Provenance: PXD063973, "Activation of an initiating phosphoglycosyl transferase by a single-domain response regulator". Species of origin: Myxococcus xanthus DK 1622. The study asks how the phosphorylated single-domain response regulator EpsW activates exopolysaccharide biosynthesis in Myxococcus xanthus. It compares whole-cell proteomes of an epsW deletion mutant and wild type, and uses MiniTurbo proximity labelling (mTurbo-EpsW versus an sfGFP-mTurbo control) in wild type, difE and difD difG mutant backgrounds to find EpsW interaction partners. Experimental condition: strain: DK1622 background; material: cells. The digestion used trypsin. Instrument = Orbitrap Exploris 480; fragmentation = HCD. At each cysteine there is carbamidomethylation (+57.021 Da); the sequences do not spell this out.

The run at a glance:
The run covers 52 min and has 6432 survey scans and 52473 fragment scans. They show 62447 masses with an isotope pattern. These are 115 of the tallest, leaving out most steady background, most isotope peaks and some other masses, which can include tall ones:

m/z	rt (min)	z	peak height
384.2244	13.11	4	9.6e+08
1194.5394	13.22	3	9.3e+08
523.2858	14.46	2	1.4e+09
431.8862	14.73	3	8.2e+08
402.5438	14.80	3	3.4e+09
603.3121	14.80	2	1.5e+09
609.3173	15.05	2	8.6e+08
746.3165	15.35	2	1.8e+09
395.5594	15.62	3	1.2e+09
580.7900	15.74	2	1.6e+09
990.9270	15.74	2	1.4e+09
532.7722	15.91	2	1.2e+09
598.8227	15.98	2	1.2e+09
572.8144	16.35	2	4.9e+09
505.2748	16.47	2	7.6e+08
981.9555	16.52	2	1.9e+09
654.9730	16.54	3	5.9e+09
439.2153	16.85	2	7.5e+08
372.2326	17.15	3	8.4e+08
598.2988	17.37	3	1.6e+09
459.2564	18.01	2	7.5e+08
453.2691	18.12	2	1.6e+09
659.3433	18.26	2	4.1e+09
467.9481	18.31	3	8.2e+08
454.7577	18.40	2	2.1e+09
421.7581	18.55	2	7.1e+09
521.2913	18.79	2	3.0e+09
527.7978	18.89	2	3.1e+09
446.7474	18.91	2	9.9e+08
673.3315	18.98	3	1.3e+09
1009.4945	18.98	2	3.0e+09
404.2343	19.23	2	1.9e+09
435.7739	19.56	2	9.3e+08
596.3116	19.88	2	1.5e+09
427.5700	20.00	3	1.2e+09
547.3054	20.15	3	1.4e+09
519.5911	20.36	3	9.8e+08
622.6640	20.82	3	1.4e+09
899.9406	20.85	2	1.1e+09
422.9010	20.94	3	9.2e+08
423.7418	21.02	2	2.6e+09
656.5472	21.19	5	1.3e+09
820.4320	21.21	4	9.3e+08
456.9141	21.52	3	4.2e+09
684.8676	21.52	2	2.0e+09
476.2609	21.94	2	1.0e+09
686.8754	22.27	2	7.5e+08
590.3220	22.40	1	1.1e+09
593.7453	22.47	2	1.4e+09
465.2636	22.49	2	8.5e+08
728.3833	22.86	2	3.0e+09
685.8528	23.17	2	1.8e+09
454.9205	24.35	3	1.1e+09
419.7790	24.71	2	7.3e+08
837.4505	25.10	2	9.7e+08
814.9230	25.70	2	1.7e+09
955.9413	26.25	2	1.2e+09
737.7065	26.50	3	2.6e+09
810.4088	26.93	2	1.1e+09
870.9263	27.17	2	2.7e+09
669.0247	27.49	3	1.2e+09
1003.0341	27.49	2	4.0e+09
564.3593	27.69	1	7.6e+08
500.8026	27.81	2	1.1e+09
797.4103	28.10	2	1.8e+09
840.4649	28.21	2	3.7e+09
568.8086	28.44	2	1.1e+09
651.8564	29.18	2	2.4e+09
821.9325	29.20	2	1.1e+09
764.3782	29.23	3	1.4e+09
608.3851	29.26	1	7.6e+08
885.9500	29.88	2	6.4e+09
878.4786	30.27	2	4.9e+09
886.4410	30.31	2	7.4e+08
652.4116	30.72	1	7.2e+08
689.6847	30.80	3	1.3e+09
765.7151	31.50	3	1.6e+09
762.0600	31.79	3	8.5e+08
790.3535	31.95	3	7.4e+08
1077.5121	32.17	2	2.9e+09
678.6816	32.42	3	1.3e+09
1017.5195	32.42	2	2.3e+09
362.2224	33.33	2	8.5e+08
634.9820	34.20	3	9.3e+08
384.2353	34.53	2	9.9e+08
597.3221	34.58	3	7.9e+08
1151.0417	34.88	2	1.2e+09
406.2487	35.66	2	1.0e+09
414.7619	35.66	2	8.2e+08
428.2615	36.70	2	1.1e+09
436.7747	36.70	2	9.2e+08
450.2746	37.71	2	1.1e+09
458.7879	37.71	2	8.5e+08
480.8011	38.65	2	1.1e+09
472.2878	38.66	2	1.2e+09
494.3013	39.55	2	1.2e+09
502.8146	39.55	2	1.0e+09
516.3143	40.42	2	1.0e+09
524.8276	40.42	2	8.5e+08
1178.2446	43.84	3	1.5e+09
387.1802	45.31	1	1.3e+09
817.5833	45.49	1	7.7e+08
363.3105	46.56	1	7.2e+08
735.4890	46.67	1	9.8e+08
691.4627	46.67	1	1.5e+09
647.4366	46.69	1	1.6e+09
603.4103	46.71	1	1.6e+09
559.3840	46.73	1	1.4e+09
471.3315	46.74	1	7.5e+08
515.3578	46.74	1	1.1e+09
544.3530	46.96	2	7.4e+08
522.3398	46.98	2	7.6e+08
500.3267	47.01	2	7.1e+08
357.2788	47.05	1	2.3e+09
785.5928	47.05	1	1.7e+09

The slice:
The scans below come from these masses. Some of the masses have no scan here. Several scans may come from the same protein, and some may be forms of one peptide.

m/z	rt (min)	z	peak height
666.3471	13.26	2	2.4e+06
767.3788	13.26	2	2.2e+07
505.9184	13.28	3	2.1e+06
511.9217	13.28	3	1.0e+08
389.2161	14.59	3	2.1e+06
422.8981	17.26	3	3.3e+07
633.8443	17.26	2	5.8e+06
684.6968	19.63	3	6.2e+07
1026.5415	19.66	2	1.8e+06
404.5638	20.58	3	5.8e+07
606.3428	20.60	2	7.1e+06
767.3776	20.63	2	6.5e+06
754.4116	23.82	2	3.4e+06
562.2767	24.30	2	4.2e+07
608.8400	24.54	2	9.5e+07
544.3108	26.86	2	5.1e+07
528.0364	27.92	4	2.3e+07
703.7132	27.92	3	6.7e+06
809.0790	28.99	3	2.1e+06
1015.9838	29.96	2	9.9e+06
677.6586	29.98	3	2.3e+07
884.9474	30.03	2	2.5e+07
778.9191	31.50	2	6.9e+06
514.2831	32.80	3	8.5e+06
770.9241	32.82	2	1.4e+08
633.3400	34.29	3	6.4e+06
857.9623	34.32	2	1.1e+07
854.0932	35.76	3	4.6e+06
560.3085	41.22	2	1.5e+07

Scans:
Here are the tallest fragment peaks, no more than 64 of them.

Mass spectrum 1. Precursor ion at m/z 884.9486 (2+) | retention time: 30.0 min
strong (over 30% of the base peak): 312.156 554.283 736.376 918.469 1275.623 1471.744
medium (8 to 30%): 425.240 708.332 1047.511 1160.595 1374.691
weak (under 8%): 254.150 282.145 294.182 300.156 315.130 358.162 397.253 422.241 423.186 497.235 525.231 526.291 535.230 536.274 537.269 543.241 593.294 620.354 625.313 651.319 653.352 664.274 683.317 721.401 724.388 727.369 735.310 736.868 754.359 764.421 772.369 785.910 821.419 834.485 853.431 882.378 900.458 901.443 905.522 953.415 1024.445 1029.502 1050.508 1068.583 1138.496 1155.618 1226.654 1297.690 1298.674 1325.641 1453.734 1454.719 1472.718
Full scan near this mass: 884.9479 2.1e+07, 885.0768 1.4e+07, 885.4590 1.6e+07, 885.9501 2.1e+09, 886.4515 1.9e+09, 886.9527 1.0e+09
Sequence: EVDQAASYALTGAVFAR [good]
Peak identities: 525.231 [b5-H2O]; 543.241 [b5]; 620.354 [y6]; 721.401 [y7]; 834.485 [y8]; 905.522 [y9]; 1068.583 [y10]; 1155.618 [y11]; 1226.654 [y12]; 1297.690 [y13]
Probably co-isolated: EAVPVDLEPLGNDQFK, charge 2, m/z 885.95; its peaks: 294.182 [y2]; 300.156 [b3]; 422.241 [y3]; 537.269 [y4]; 708.332 [y6]; 724.388 [b7]; 821.419 [y7]; 853.431 [b8]; 918.469 [y8]; 1047.511 [y9]; 1160.595 [y10]; 1275.623 [y11]; 1374.691 [y12]; 1471.744 [y13]

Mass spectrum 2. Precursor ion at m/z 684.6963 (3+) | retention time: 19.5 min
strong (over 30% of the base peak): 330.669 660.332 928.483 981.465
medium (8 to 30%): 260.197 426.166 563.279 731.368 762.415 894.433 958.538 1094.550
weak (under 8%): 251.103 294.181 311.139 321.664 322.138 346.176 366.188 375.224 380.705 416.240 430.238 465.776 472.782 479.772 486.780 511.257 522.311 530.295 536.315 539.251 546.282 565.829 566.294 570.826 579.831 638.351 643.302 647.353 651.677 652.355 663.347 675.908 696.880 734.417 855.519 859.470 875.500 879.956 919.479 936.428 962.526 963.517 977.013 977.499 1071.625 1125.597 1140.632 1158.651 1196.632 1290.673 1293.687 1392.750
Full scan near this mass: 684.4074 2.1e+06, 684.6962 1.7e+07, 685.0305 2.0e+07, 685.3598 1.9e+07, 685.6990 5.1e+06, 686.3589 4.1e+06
Sequence: VPPPKNEPVLSYAPGTTER [firm]
Peak identities: 251.103 [internal SY]; 294.181 [b3]; 321.664 [y6-H2O++]; 322.138 [internal SYA]; 330.669 [y6++]; 366.188 [y7++]; 430.238 [b8++]; 479.772 [b9++]; 536.315 [b10++]; 563.279 [y5]; 566.294 [internal PPKNE]; 570.826 [b11-H2O++]; 579.831 [b11++]; 643.302 [y6-NH3]; 651.677 [y18+++]; 652.355 [b12-H2O++]; 660.332 [y6]; 663.347 [internal PPPKNE]; 696.880 [b13++]; 731.368 [y7]; 734.417 [a7]; 762.415 [b7]; 859.470 [b8]; 879.956 [y16++]; 894.433 [y8]; 919.479 [y17-H2O++]; 928.483 [y17++]; 958.538 [b9]; 977.013 [y18++]; 981.465 [y9]; 1071.625 [b10]; 1094.550 [y10]; 1158.651 [b11]; 1290.673 [y12]; 1392.750 [b13]

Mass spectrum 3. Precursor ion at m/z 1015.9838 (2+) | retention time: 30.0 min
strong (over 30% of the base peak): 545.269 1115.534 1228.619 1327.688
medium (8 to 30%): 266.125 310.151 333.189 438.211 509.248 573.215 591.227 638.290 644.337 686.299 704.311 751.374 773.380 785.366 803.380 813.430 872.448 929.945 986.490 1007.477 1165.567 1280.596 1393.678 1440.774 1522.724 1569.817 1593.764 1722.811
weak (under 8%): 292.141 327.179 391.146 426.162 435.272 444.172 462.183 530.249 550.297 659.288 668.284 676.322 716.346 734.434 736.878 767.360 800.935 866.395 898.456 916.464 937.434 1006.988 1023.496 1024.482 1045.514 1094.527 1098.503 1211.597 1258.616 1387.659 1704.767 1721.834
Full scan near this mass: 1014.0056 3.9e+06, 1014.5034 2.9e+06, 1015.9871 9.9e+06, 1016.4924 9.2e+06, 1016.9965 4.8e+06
Sequence: TAHQAEIDAACEAIDFIR [firm]
Peak identities: 292.141 [b3-H2O]; 310.151 [b3]; 435.272 [y3]; 438.211 [b4]; 509.248 [b5]; 550.297 [y4]; 638.290 [b6]; 751.374 [b7]; 866.395 [b8]; 929.945 [y16++]; 937.434 [b9]; 1006.988 [precursor-H2O++]; 1007.477 [precursor-NH3++]; 1023.496 [y8]; 1094.527 [y9]; 1165.567 [y10]; 1280.596 [y11]; 1393.678 [y12]; 1522.724 [y13]; 1593.764 [y14]; 1721.834 [y15]

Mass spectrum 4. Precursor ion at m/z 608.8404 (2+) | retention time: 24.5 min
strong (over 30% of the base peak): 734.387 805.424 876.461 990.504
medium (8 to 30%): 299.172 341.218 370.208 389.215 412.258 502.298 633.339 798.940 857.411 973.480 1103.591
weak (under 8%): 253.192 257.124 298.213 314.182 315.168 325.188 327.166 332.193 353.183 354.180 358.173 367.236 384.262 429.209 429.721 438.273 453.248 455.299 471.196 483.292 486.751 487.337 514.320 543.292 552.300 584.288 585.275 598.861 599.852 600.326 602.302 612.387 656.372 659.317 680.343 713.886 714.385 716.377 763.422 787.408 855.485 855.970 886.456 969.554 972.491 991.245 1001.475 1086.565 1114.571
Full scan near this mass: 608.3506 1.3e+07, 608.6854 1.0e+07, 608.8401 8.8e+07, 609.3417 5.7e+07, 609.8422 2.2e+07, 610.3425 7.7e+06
Sequence: ILNAATMLGQGK [firm]
Peak identities: 257.124 [internal NAA]; 299.172 [internal LNA]; 314.182 [y3-H2O]; 315.168 [y3-NH3]; 332.193 [y3]; 341.218 [b3]; 358.173 [internal NAAT]; 370.208 [internal LNAA]; 384.262 [a4]; 389.215 [y4]; 412.258 [b4]; 455.299 [a5]; 483.292 [b5]; 486.751 [y10-H2O++]; 502.298 [y5]; 543.292 [y11-H2O++]; 552.300 [y11++]; 600.326 [precursor-NH3++]; 633.339 [y6]; 716.377 [y7-H2O]; 734.387 [y7]; 787.408 [y8-H2O]; 805.424 [y8]; 876.461 [y9]; 972.491 [y10-H2O]; 973.480 [y10-NH3]; 990.504 [y10]; 1086.565 [y11-NH3]; 1103.591 [y11]

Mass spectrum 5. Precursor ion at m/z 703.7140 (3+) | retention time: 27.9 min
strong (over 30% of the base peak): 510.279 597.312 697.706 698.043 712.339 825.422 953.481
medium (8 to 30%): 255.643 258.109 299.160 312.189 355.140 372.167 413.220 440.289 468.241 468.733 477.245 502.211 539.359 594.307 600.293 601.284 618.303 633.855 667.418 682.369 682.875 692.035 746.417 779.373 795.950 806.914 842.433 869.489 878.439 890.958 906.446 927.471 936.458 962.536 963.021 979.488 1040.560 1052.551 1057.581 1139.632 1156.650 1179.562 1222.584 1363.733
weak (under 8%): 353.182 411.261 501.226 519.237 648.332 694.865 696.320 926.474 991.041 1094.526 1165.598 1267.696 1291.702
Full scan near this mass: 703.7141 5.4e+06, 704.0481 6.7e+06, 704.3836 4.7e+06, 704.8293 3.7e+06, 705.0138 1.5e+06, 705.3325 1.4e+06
Sequence: QGWFVKPTLVQLDSPTHR [firm]
Peak identities: 255.643 [y4++]; 299.160 [y5++]; 355.140 [b3-NH3]; 372.167 [b3]; 411.261 [internal PTLV]; 413.220 [y3]; 440.289 [internal KPTL]; 468.241 [y8-H2O++]; 468.733 [y8-NH3++]; 477.245 [y8++]; 501.226 [b4-H2O]; 502.211 [b4-NH3]; 510.279 [y4]; 519.237 [b4]; 597.312 [y5]; 600.293 [b5-H2O]; 601.284 [b5-NH3]; 618.303 [b5]; 682.369 [y12++]; 682.875 [y12++ isotope]; 697.706 [precursor-H2O+++]; 698.043 [precursor-NH3+++]; 712.339 [y6]; 746.417 [y13++]; 795.950 [y14++]; 825.422 [y7]; 869.489 [y15++]; 890.958 [b16-NH3++]; 927.471 [b8-NH3]; 936.458 [y8-NH3]; 953.481 [y8]; 962.536 [y16++]; 991.041 [y17++]; 1040.560 [b9-NH3]; 1052.551 [y9]; 1057.581 [b9]; 1139.632 [b10-NH3]; 1156.650 [b10]; 1267.696 [b11-NH3]; 1363.733 [y12]

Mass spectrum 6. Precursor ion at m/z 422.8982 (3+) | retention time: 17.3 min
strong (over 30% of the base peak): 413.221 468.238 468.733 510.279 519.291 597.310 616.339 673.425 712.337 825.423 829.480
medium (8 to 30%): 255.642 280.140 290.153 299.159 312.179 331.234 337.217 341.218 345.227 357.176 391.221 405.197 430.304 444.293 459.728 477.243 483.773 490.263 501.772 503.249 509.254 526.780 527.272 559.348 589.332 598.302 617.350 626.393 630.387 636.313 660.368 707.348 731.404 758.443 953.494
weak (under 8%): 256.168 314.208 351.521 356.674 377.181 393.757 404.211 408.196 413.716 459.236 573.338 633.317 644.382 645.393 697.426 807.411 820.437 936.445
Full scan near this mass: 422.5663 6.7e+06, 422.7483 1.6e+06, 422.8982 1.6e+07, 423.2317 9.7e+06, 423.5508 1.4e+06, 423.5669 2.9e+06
Against scan 5, this peptide measures about 842.45 Da lighter. Recurring here: scan 5's y4, y4++, y5, y5++, y6, y7, y8 and y8++. Shifted by that mass: that scan's b10 to 314.208 (b3 here).
Sequence: TLVQLDSPTHR [firm]
Peak identities: 255.642 [y4++]; 290.153 [y5-H2O++]; 299.159 [y5++]; 312.179 [y2]; 314.208 [b3]; 341.218 [internal LVQ]; 351.521 [y9+++]; 356.674 [y6++]; 357.176 [internal QLD]; 404.211 [y7-H2O++]; 413.221 [y3]; 468.238 [y8-H2O++]; 468.733 [y8-NH3++]; 477.243 [y8++]; 510.279 [y4]; 526.780 [y9++]; 597.310 [y5]; 712.337 [y6]; 807.411 [y7-H2O]; 825.423 [y7]; 936.445 [y8-NH3]; 953.494 [y8]

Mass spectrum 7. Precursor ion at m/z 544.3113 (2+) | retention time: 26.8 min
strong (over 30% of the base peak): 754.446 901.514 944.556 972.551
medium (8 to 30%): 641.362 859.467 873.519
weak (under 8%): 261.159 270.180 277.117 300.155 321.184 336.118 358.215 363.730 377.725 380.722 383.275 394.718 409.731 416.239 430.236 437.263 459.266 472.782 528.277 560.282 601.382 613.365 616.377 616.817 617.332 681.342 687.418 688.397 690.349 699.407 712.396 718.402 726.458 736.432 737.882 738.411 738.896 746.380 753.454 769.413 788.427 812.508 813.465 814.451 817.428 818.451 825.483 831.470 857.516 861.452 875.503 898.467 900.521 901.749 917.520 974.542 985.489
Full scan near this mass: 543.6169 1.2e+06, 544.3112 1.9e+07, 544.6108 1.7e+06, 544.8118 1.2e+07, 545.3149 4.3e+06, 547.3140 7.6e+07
Sequence: ILREEIFAP [firm]
Peak identities: 261.159 [internal IF]; 321.184 [b5++]; 377.725 [b6++]; 383.275 [b3]; 528.277 [internal LREE]; 613.365 [a5]; 641.362 [b5]; 736.432 [b6-H2O]; 754.446 [b6]; 861.452 [y7]; 873.519 [a7]; 901.514 [b7]; 944.556 [a8]; 972.551 [b8]; 974.542 [y8]

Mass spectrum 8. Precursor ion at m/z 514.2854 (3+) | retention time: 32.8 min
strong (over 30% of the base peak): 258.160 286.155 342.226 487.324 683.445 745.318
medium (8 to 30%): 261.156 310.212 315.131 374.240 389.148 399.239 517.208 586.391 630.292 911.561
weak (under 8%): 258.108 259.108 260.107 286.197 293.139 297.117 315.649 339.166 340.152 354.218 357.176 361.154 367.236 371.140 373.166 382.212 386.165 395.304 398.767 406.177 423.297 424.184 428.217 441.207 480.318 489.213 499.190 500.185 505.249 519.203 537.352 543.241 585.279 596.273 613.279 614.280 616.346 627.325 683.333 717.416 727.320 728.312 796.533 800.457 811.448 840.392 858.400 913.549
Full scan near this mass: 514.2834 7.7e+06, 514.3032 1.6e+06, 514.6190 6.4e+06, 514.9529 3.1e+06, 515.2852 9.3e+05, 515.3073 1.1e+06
Sequence: MAGEQIDIPVIIGGK [firm]
Peak identities: 258.108 [internal EQ]; 260.107 [b3]; 261.156 [y3]; 297.117 [internal GEQ-H2O]; 310.212 [internal IPV]; 315.131 [internal GEQ]; 342.226 [y7++]; 357.176 [internal QID]; 361.154 [a4]; 371.140 [b4-H2O]; 374.240 [y4]; 386.165 [internal AGEQ]; 389.148 [b4]; 398.767 [y8++]; 423.297 [internal IPVI]; 428.217 [internal GEQI]; 480.318 [internal PVIIG]; 487.324 [y5]; 489.213 [a5]; 500.185 [b5-NH3]; 517.208 [b5]; 586.391 [y6]; 630.292 [b6]; 683.445 [y7]; 745.318 [b7]; 796.533 [y8]; 840.392 [b8-H2O]; 858.400 [b8]; 911.561 [y9]

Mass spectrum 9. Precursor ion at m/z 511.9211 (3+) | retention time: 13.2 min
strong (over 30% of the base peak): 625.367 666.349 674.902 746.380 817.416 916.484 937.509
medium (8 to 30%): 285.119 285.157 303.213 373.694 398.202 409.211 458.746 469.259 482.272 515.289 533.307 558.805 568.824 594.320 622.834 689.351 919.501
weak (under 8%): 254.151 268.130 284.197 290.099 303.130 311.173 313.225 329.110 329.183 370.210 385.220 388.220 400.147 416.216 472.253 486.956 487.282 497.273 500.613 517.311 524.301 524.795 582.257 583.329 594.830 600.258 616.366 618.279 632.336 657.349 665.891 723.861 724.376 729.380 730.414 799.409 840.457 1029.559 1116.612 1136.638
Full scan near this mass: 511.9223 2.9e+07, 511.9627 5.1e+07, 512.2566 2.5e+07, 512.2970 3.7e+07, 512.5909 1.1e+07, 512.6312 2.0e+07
Sequence: SDSGASIVAGGDVDRK [firm]
Peak identities: 284.197 [internal IVA]; 290.099 [b3]; 303.130 [internal SGAS]; 303.213 [y2]; 329.110 [b4-H2O]; 329.183 [internal GASI]; 373.694 [y7++]; 400.147 [b5-H2O]; 409.211 [y8++]; 458.746 [y9++]; 515.289 [y10++]; 517.311 [y4]; 558.805 [y11++]; 594.320 [y12++]; 600.258 [b7-H2O]; 618.279 [b7]; 622.834 [y13++]; 632.336 [y5]; 657.349 [y14-H2O++]; 666.349 [y14++]; 689.351 [y6]; 723.861 [y15++]; 746.380 [y7]; 799.409 [y8-H2O]; 817.416 [y8]; 916.484 [y9]; 1029.559 [y10]; 1116.612 [y11]
Probably co-isolated: GQVLAKPGSITPHTK, charge 3, m/z 511.96; its peaks: 285.157 [b3]; 385.220 [y3]; 482.272 [y4]; 840.457 [y8]; 937.509 [y9]; 1136.638 [y11]

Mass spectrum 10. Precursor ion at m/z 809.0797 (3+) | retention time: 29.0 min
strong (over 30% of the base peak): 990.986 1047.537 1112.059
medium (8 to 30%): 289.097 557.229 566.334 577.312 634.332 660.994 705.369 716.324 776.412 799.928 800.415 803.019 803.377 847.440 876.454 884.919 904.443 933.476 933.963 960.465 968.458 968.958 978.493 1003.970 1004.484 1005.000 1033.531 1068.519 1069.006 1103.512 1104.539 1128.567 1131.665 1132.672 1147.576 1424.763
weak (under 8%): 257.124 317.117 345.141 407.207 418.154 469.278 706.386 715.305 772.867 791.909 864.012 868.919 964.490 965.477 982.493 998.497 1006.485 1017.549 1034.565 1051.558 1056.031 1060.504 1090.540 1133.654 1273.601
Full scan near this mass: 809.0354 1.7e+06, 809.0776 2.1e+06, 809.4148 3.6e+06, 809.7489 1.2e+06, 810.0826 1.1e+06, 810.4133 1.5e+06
Sequence: IVGETGGKDFIVAHPSAADDLEAL [fair]
Peak identities: 345.141 [internal GETG]; 904.443 [y9]; 933.476 [b19++]; 990.986 [b20++]; 1005.000 [y20-H2O++]; 1047.537 [b21++]; 1112.059 [b22++]; 1147.576 [b23++]; 1424.763 [b14]

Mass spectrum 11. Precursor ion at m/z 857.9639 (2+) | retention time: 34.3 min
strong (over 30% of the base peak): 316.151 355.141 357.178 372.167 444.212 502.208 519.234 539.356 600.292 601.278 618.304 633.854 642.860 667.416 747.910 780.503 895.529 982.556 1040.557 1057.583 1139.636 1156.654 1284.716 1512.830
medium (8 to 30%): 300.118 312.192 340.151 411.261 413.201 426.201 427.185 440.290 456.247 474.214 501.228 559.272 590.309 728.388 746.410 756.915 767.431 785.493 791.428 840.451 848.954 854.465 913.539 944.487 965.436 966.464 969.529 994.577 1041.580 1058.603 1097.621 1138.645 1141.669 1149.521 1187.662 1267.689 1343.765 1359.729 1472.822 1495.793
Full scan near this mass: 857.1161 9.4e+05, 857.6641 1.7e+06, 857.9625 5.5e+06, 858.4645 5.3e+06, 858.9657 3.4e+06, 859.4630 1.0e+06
Compared with scan 5, the neutral mass is about 394.21 Da lighter. Recurring here: that scan's b3, b4, b5, b9 and b10. Moved by the same mass: scan 5's y8 to 559.272 (y5 here), y12 to 969.529 (y9 here).
Sequence: QGWFVKPTLVQLDSP [firm]
Peak identities: 300.118 [y3-H2O]; 312.192 [internal PTL]; 316.151 [internal LDS]; 355.141 [b3-NH3]; 357.178 [internal QLD]; 372.167 [b3]; 411.261 [internal PTLV]; 413.201 [y4-H2O]; 440.290 [internal KPTL]; 444.212 [internal QLDS]; 456.247 [internal VQLD]; 501.228 [b4-H2O]; 502.208 [b4-NH3]; 519.234 [b4]; 559.272 [y5]; 590.309 [a5]; 600.292 [b5-H2O]; 601.278 [b5-NH3]; 618.304 [b5]; 633.854 [b11-H2O++]; 642.860 [b11++]; 728.388 [b6-H2O]; 747.910 [b13-H2O++]; 756.915 [b13++]; 791.428 [b14-H2O++]; 848.954 [precursor-H2O++]; 854.465 [y8-H2O]; 969.529 [y9]; 1040.557 [b9-NH3]; 1057.583 [b9]; 1097.621 [y10]; 1138.645 [b10-H2O]; 1139.636 [b10-NH3]; 1156.654 [b10]; 1267.689 [b11-NH3]; 1284.716 [b11]; 1343.765 [y12]; 1495.793 [b13-NH3]; 1512.830 [b13]

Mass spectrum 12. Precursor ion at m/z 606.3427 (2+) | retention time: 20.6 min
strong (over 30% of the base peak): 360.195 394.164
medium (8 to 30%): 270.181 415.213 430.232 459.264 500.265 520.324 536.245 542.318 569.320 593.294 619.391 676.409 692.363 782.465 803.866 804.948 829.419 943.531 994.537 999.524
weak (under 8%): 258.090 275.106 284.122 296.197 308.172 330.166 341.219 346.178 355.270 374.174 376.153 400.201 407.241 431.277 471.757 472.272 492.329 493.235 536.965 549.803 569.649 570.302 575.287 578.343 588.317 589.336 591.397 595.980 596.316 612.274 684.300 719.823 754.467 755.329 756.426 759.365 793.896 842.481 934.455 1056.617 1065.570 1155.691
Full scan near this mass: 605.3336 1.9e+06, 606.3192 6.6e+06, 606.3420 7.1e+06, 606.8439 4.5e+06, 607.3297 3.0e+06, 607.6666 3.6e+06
Sequence: LVGLHVYPDAK [firm]
Peak identities: 270.181 [b3]; 284.122 [internal PDA]; 308.172 [internal GLH]; 360.195 [internal VYP]; 376.153 [internal YPD]; 400.201 [internal HVY]; 407.241 [internal VGLH]; 415.213 [y7++]; 430.232 [y4]; 471.757 [y8++]; 492.329 [a5]; 500.265 [y9++]; 520.324 [b5]; 549.803 [y10++]; 575.287 [y5-H2O]; 591.397 [a6]; 593.294 [y5]; 619.391 [b6]; 692.363 [y6]; 754.467 [a7]; 782.465 [b7]; 829.419 [y7]; 994.537 [b9]; 999.524 [y9]; 1065.570 [b10]

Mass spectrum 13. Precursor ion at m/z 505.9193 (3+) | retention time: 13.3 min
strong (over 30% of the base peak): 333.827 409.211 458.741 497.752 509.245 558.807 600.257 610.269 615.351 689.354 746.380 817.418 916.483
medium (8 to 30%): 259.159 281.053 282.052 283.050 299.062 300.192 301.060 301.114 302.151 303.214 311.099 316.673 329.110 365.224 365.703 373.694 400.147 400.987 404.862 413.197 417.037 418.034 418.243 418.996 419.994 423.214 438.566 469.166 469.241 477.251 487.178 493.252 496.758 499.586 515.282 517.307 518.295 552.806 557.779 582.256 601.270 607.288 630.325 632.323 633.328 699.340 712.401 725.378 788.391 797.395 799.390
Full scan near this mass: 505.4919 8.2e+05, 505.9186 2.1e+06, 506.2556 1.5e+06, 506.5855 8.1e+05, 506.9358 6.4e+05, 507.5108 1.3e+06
Sequence: SDS(-18.01)GASIVAGGDVDRK [speculative] / S(-18.01)DSGASIVAGGDVDRK [speculative] / SD(-18.01)SGASIVAGGDVDRK [speculative]
The peaks do not settle the modification site.
Peak identities for the leading candidate: 259.159 [y4++]; 300.192 [internal SIV]; 301.114 [a4]; 303.214 [y2]; 311.099 [b4-H2O]; 316.673 [y5++]; 329.110 [b4]; 373.694 [y7++]; 400.147 [b5]; 409.211 [y8++]; 418.243 [y3]; 438.566 [y14+++]; 458.741 [y9++]; 469.166 [b6-H2O]; 487.178 [b6]; 515.282 [y10++]; 517.307 [y4]; 558.807 [y11++]; 582.256 [b7-H2O]; 600.257 [b7]; 689.354 [y6]; 699.340 [b8]; 746.380 [y7]; 817.418 [y8]; 916.483 [y9]

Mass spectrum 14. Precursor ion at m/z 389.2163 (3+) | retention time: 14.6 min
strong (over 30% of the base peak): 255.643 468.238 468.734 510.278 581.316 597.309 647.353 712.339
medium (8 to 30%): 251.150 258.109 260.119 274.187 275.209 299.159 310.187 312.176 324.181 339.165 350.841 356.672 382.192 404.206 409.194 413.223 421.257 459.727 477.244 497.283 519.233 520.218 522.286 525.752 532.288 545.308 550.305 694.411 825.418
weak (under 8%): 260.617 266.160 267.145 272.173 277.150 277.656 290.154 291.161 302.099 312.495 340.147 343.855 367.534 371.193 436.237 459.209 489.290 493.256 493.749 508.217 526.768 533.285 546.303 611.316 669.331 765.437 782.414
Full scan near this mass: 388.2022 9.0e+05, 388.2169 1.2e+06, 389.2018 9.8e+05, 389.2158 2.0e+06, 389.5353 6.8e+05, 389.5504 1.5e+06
Relative to scan 6, this peptide measures about 101.05 Da lighter. The peaks in common include scan 6's y4, y4++, y5, y5++, y6, y6++, y7 and y8++.
Sequence: LVQLDSPTHR [firm]
Peak identities: 255.643 [y4++]; 290.154 [y5-H2O++]; 299.159 [y5++]; 312.176 [y2]; 356.672 [y6++]; 404.206 [y7-H2O++]; 413.223 [y3]; 468.238 [y8-H2O++]; 468.734 [y8-NH3++]; 477.244 [y8++]; 493.256 [y4-NH3]; 510.278 [y4]; 597.309 [y5]; 712.339 [y6]; 825.418 [y7]

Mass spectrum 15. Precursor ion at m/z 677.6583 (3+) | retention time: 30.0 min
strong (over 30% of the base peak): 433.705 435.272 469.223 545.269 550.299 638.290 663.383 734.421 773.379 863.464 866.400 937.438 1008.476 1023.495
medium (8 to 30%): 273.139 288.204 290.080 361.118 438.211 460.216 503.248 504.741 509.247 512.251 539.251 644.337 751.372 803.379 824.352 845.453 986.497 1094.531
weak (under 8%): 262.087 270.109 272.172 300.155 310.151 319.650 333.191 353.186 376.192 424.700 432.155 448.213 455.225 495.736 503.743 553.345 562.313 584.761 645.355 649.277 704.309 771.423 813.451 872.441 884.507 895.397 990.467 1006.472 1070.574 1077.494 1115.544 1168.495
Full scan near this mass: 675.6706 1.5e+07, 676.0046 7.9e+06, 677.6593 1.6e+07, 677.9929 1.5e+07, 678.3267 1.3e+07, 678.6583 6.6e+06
Same neutral mass as scan 3, at another charge and at about the same time. Shared peaks include scan 3's b6, b7, b8, b9, y3, y4, y8 and y9.
Sequence: TAHQAEIDAACEAIDFIR [firm]
Peak identities: 262.087 [internal CE-CO]; 288.204 [y2]; 290.080 [internal CE]; 300.155 [internal IDA]; 310.151 [b3]; 319.650 [b6++]; 361.118 [internal ACE]; 376.192 [b7++]; 424.700 [b8-H2O++]; 432.155 [internal AACE]; 433.705 [b8++]; 435.272 [y3]; 438.211 [b4]; 460.216 [b9-H2O++]; 469.223 [b9++]; 495.736 [b10-H2O++]; 503.248 [y8-H2O++]; 504.741 [b10++]; 509.247 [b5]; 512.251 [y8++]; 539.251 [y9-NH3++]; 550.299 [y4]; 584.761 [b11++]; 638.290 [b6]; 649.277 [b12++]; 663.383 [y5]; 734.421 [y6]; 751.372 [b7]; 845.453 [y7-H2O]; 863.464 [y7]; 866.400 [b8]; 937.438 [b9]; 990.467 [b10-H2O]; 1006.472 [y8-NH3]; 1008.476 [b10]; 1023.495 [y8]; 1094.531 [y9]

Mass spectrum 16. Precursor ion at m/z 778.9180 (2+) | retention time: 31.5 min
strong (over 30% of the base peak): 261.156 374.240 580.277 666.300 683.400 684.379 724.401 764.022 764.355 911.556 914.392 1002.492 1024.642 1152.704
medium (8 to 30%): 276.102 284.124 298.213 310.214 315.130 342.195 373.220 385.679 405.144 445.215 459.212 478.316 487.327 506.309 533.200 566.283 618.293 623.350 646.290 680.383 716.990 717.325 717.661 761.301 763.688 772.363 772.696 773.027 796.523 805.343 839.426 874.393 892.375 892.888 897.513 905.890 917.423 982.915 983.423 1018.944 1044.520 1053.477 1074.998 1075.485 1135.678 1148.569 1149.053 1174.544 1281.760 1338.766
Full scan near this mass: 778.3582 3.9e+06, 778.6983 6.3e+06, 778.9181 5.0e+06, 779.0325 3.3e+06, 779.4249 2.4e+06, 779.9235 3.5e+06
Compared with scan 8, this peptide measures about 15.99 Da heavier. Recurring here: scan 8's y3, y4, y5, y8 and y9. Moved by the same mass: scan 8's b3 to 276.102, b4 to 405.144, b5 to 533.200, b6 to 646.290, b7 to 761.301.
Sequence: M(+15.99)AGEQIDIPVIIGGK [firm]
Peak identities: 261.156 [y3]; 276.102 [b3]; 310.214 [internal IPV]; 315.130 [internal GEQ]; 374.240 [y4]; 405.144 [b4]; 487.327 [y5]; 533.200 [b5]; 618.293 [a6]; 646.290 [b6]; 761.301 [b7]; 796.523 [y8]; 874.393 [b8]; 911.556 [y9]; 1024.642 [y10]; 1053.477 [b10-NH3]; 1135.678 [y11-NH3]; 1152.704 [y11]; 1281.760 [y12]; 1338.766 [y13]

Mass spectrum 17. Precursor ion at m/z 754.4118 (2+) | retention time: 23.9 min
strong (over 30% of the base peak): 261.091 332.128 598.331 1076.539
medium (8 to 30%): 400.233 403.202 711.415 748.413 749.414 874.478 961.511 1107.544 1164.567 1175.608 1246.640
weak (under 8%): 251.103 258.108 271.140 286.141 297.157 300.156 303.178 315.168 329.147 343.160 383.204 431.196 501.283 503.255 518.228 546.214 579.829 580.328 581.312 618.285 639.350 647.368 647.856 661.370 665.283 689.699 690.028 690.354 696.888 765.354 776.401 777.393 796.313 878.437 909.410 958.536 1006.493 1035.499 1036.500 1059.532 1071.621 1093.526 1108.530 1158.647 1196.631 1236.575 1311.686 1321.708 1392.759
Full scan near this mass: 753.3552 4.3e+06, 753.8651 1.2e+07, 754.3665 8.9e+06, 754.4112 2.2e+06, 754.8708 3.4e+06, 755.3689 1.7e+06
Against scan 2, this peptide measures about 544.26 Da lighter. The peaks in common include scan 2's b9, b10, b11, b11++, b13 and b13++.
Sequence: VPPPKNEPVLSYAP [fair]
Peak identities: 579.829 [b11++]; 661.370 [b12++]; 696.888 [b13++]; 958.536 [b9]; 1071.621 [b10]; 1158.647 [b11]; 1196.631 [y11-H2O]; 1311.686 [y12]; 1321.708 [b12]; 1392.759 [b13]

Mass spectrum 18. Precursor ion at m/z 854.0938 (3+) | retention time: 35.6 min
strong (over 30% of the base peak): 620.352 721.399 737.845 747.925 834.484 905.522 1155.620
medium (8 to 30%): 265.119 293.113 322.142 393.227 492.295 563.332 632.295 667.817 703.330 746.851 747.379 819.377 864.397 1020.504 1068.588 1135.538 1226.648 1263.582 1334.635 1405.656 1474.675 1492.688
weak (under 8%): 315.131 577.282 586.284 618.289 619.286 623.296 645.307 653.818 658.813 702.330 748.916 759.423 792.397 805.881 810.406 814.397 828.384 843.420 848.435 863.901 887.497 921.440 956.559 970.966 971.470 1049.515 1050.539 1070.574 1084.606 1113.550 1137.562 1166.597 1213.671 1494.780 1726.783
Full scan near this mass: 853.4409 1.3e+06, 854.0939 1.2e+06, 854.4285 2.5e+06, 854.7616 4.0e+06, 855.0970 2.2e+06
Compared with scan 1, the neutral mass is about 791.38 Da heavier. Shared peaks include that scan's y6, y7, y8, y9, y10, y11 and y12. Shifted by that mass: scan 1's b5 to 1334.635 (b11 here).
Sequence: YEETLREVDQAASYALTGAVFAR [firm]
Peak identities: 265.119 [a2]; 293.113 [b2]; 315.131 [internal DQA]; 322.142 [internal ASY]; 393.227 [y3]; 492.295 [y4]; 563.332 [y5]; 620.352 [y6]; 623.296 [b10-H2O++]; 632.295 [b10++]; 658.813 [b11-H2O++]; 667.817 [b11++]; 703.330 [b12++]; 721.399 [y7]; 737.845 [b13-H2O++]; 746.851 [b13++]; 792.397 [b6]; 819.377 [b14-H2O++]; 828.384 [b14++]; 834.484 [y8]; 863.901 [b15++]; 864.397 [b15++ isotope]; 905.522 [y9]; 921.440 [b7]; 970.966 [b17++]; 971.470 [b17++ isotope]; 1020.504 [b8]; 1068.588 [y10]; 1135.538 [b9]; 1155.620 [y11]; 1226.648 [y12]; 1263.582 [b10]; 1334.635 [b11]; 1405.656 [b12]; 1474.675 [b13-H2O]; 1492.688 [b13]; 1726.783 [b15]

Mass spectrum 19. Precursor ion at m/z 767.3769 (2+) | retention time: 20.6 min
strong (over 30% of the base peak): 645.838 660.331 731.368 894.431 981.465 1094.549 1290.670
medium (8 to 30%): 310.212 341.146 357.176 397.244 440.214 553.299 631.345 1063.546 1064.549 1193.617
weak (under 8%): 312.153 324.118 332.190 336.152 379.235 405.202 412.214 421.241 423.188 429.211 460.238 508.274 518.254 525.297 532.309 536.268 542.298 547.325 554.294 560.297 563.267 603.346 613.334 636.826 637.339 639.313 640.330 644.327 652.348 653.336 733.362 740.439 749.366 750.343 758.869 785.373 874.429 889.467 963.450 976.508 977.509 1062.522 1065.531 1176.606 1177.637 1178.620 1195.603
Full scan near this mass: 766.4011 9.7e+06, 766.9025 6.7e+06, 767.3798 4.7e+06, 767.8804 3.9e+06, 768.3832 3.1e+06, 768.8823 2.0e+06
Against scan 2, the neutral mass is about 518.33 Da lighter. The peaks in common include scan 2's y6, y7, y8, y9, y10 and y12. Shifted by that mass: that scan's b8 to 341.146 (b3 here), b9 to 440.214 (b4 here), b10 to 553.299 (b5 here), b11 to 640.330 (b6 here), b13 to 874.429 (b8 here).
Sequence: NEPVLSYAPGTTER [good]
Peak identities: 310.212 [internal PVL]; 324.118 [b3-NH3]; 341.146 [b3]; 357.176 [internal PGTT]; 397.244 [internal PVLS]; 423.188 [b4-NH3]; 440.214 [b4]; 536.268 [b5-NH3]; 553.299 [b5]; 631.345 [internal PVLSYA]; 640.330 [b6]; 645.838 [y12++]; 660.331 [y6]; 731.368 [y7]; 758.869 [precursor-NH3++]; 874.429 [b8]; 894.431 [y8]; 963.450 [y9-H2O]; 981.465 [y9]; 1094.549 [y10]; 1193.617 [y11]; 1290.670 [y12]

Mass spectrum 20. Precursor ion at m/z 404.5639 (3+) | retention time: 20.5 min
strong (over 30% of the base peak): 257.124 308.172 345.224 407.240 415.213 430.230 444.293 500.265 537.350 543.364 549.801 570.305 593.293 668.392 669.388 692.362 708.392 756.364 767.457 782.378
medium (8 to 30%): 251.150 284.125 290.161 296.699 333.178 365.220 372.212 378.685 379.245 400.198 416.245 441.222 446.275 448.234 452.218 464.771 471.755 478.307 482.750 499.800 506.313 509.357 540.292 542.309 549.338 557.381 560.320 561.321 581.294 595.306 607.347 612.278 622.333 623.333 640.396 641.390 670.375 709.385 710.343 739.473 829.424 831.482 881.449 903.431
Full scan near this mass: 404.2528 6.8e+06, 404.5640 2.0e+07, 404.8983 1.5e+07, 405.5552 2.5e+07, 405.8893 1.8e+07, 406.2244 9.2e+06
Same neutral mass as scan 12, in a different charge state and at about the same time. The peaks in common include scan 12's y4, y5, y6, y7, y7++, y8++, y9++ and y10++.
Sequence: LVGLHVYPDAK [firm]
Peak identities: 284.125 [internal PDA]; 308.172 [internal GLH]; 333.178 [y3]; 400.198 [internal HVY]; 407.240 [internal VGLH]; 415.213 [y7++]; 430.230 [y4]; 471.755 [y8++]; 500.265 [y9++]; 549.801 [y10++]; 593.293 [y5]; 692.362 [y6]; 829.424 [y7]

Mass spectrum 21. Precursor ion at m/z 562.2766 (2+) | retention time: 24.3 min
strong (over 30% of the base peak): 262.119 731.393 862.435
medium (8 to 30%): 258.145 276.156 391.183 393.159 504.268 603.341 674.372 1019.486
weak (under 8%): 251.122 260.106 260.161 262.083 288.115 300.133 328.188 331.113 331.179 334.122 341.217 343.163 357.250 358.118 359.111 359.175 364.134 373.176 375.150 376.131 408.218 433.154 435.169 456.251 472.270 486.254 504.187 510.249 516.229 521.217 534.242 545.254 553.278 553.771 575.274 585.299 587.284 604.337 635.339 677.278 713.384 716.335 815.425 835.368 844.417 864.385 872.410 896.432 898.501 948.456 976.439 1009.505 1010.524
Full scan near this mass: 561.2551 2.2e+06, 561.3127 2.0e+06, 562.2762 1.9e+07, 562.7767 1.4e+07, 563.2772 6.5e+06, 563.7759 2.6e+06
Sequence: NFMGAVIDEK [firm]
Peak identities: 258.145 [y2-H2O]; 260.106 [internal MGA]; 262.119 [b2]; 276.156 [y2]; 328.188 [internal VID]; 341.217 [internal GAVI]; 359.175 [internal MGAV]; 373.176 [y3-H2O]; 375.150 [b3-H2O]; 376.131 [b3-NH3]; 391.183 [y3]; 393.159 [b3]; 433.154 [b4-NH3]; 486.254 [y4-H2O]; 504.187 [b5-NH3]; 504.268 [y4]; 521.217 [b5]; 603.341 [y5]; 674.372 [y6]; 713.384 [y7-H2O]; 731.393 [y7]; 844.417 [y8-H2O]; 862.435 [y8]; 1009.505 [y9]

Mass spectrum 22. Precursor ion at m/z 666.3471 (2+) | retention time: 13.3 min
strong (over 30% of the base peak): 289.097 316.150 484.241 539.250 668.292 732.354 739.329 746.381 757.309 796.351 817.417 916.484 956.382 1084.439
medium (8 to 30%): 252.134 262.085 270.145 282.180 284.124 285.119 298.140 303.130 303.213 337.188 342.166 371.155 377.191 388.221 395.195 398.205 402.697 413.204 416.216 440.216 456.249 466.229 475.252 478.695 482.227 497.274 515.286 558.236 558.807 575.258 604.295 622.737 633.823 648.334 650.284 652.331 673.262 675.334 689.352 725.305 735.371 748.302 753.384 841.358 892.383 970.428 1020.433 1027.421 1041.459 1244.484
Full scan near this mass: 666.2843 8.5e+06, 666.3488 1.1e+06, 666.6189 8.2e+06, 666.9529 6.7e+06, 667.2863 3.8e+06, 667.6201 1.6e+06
Against scan 9, this peptide measures about 202.06 Da lighter. The two peak together, so the shorter may have broken off the longer in the ion source. Recurring here: scan 9's y2, y6, y7, y8, y9 and y11++. Moved by the same mass: scan 9's b7 to 416.216 (b5 here).
Sequence: SGASIVAGGDVDRK [firm]
Peak identities: 285.119 [b4-H2O]; 303.130 [b4]; 303.213 [y2]; 388.221 [a5]; 398.205 [b5-H2O]; 416.216 [b5]; 497.274 [b6-H2O]; 515.286 [b6]; 558.807 [y11++]; 689.352 [y6]; 746.381 [y7]; 817.417 [y8]; 916.484 [y9]

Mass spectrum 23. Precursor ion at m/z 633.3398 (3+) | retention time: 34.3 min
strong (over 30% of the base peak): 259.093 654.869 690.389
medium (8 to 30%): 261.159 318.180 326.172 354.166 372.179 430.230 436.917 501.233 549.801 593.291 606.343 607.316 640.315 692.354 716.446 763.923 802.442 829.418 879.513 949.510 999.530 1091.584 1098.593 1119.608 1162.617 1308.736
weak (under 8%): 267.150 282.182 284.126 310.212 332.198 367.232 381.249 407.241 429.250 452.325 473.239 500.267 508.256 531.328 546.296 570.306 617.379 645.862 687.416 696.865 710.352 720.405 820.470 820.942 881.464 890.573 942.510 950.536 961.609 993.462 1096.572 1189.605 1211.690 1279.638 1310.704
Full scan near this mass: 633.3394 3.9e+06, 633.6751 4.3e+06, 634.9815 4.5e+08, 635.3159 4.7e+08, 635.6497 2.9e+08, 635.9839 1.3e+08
Compared with scan 12, this peptide measures about 686.33 Da heavier. Shared peaks include scan 12's y4, y5, y6, y7, y9, y9++ and y10++.
Sequence: EEIFAPLVGLHVYPDAK [firm]
Peak identities: 259.093 [b2]; 261.159 [internal IF]; 282.182 [internal APL]; 284.126 [internal PDA]; 310.212 [internal PLV]; 332.198 [internal IFA]; 354.166 [b3-H2O]; 367.232 [internal PLVG]; 372.179 [b3]; 381.249 [internal APLV]; 407.241 [internal VGLH]; 429.250 [internal IFAP]; 430.230 [y4]; 500.267 [y9++]; 501.233 [b4-H2O]; 549.801 [y10++]; 593.291 [y5]; 606.343 [y11++]; 617.379 [internal PLVGLH]; 645.862 [y12-H2O++]; 654.869 [y12++]; 690.389 [y13++]; 692.354 [y6]; 763.923 [y14++]; 820.470 [y15++]; 829.418 [y7]; 881.464 [b8-H2O]; 942.510 [y8]; 949.510 [precursor++]; 999.530 [y9]; 1098.593 [y10]; 1211.690 [y11]; 1308.736 [y12]

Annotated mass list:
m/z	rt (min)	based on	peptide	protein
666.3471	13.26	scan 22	SGASIVAGGDVDRK	pruA
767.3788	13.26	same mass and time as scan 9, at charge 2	SDSGASIVAGGDVDRK	pruA
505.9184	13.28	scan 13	SDS(-18.01)GASIVAGGDVDRK (site uncertain)	pruA
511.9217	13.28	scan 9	SDSGASIVAGGDVDRK	pruA
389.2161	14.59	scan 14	LVQLDSPTHR	pruA
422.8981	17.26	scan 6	TLVQLDSPTHR	pruA
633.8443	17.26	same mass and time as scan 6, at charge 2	TLVQLDSPTHR	pruA
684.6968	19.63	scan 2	VPPPKNEPVLSYAPGTTER	pruA
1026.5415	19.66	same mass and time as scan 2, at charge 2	VPPPKNEPVLSYAPGTTER	pruA
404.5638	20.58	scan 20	LVGLHVYPDAK	pruA
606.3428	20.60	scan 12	LVGLHVYPDAK	pruA
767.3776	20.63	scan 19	NEPVLSYAPGTTER	pruA
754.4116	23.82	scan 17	VPPPKNEPVLSYAP (uncertain)	pruA, if the peptide is right
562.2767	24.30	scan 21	NFMGAVIDEK	pruA
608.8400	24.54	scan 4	ILNAATMLGQGK	pruA
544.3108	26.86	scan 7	ILREEIFAP	pruA
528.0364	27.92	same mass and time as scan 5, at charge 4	QGWFVKPTLVQLDSPTHR	pruA
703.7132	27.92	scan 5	QGWFVKPTLVQLDSPTHR	pruA
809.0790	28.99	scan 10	IVGETGGKDFIVAHPSAADDLEAL (uncertain)	pruA, if the peptide is right
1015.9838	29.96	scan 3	TAHQAEIDAACEAIDFIR	pruA
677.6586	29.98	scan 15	TAHQAEIDAACEAIDFIR	pruA
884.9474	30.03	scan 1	EVDQAASYALTGAVFAR	pruA
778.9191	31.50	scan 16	M(+15.99)AGEQIDIPVIIGGK	pruA
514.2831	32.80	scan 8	MAGEQIDIPVIIGGK	pruA
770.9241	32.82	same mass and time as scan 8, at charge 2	MAGEQIDIPVIIGGK	pruA
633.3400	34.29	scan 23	EEIFAPLVGLHVYPDAK	pruA
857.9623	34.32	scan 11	QGWFVKPTLVQLDSP	pruA
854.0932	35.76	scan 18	YEETLREVDQAASYALTGAVFAR	pruA
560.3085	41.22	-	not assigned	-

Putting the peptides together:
- Scans 1, 2, 3, 4, 5, 6, 7, 8, 9, 11, 12, 13, 14, 15, 16, 18, 19, 20, 21, 22 and 23: 17 peptides of L-glutamate gamma-semialdehyde dehydrogenase (pruA, Q1CZZ5). These scans cover residues 8-26, 36-50, 121-150, 366-375 and 389-465 of its 551 residues. Scans 10 and 17 may belong here too.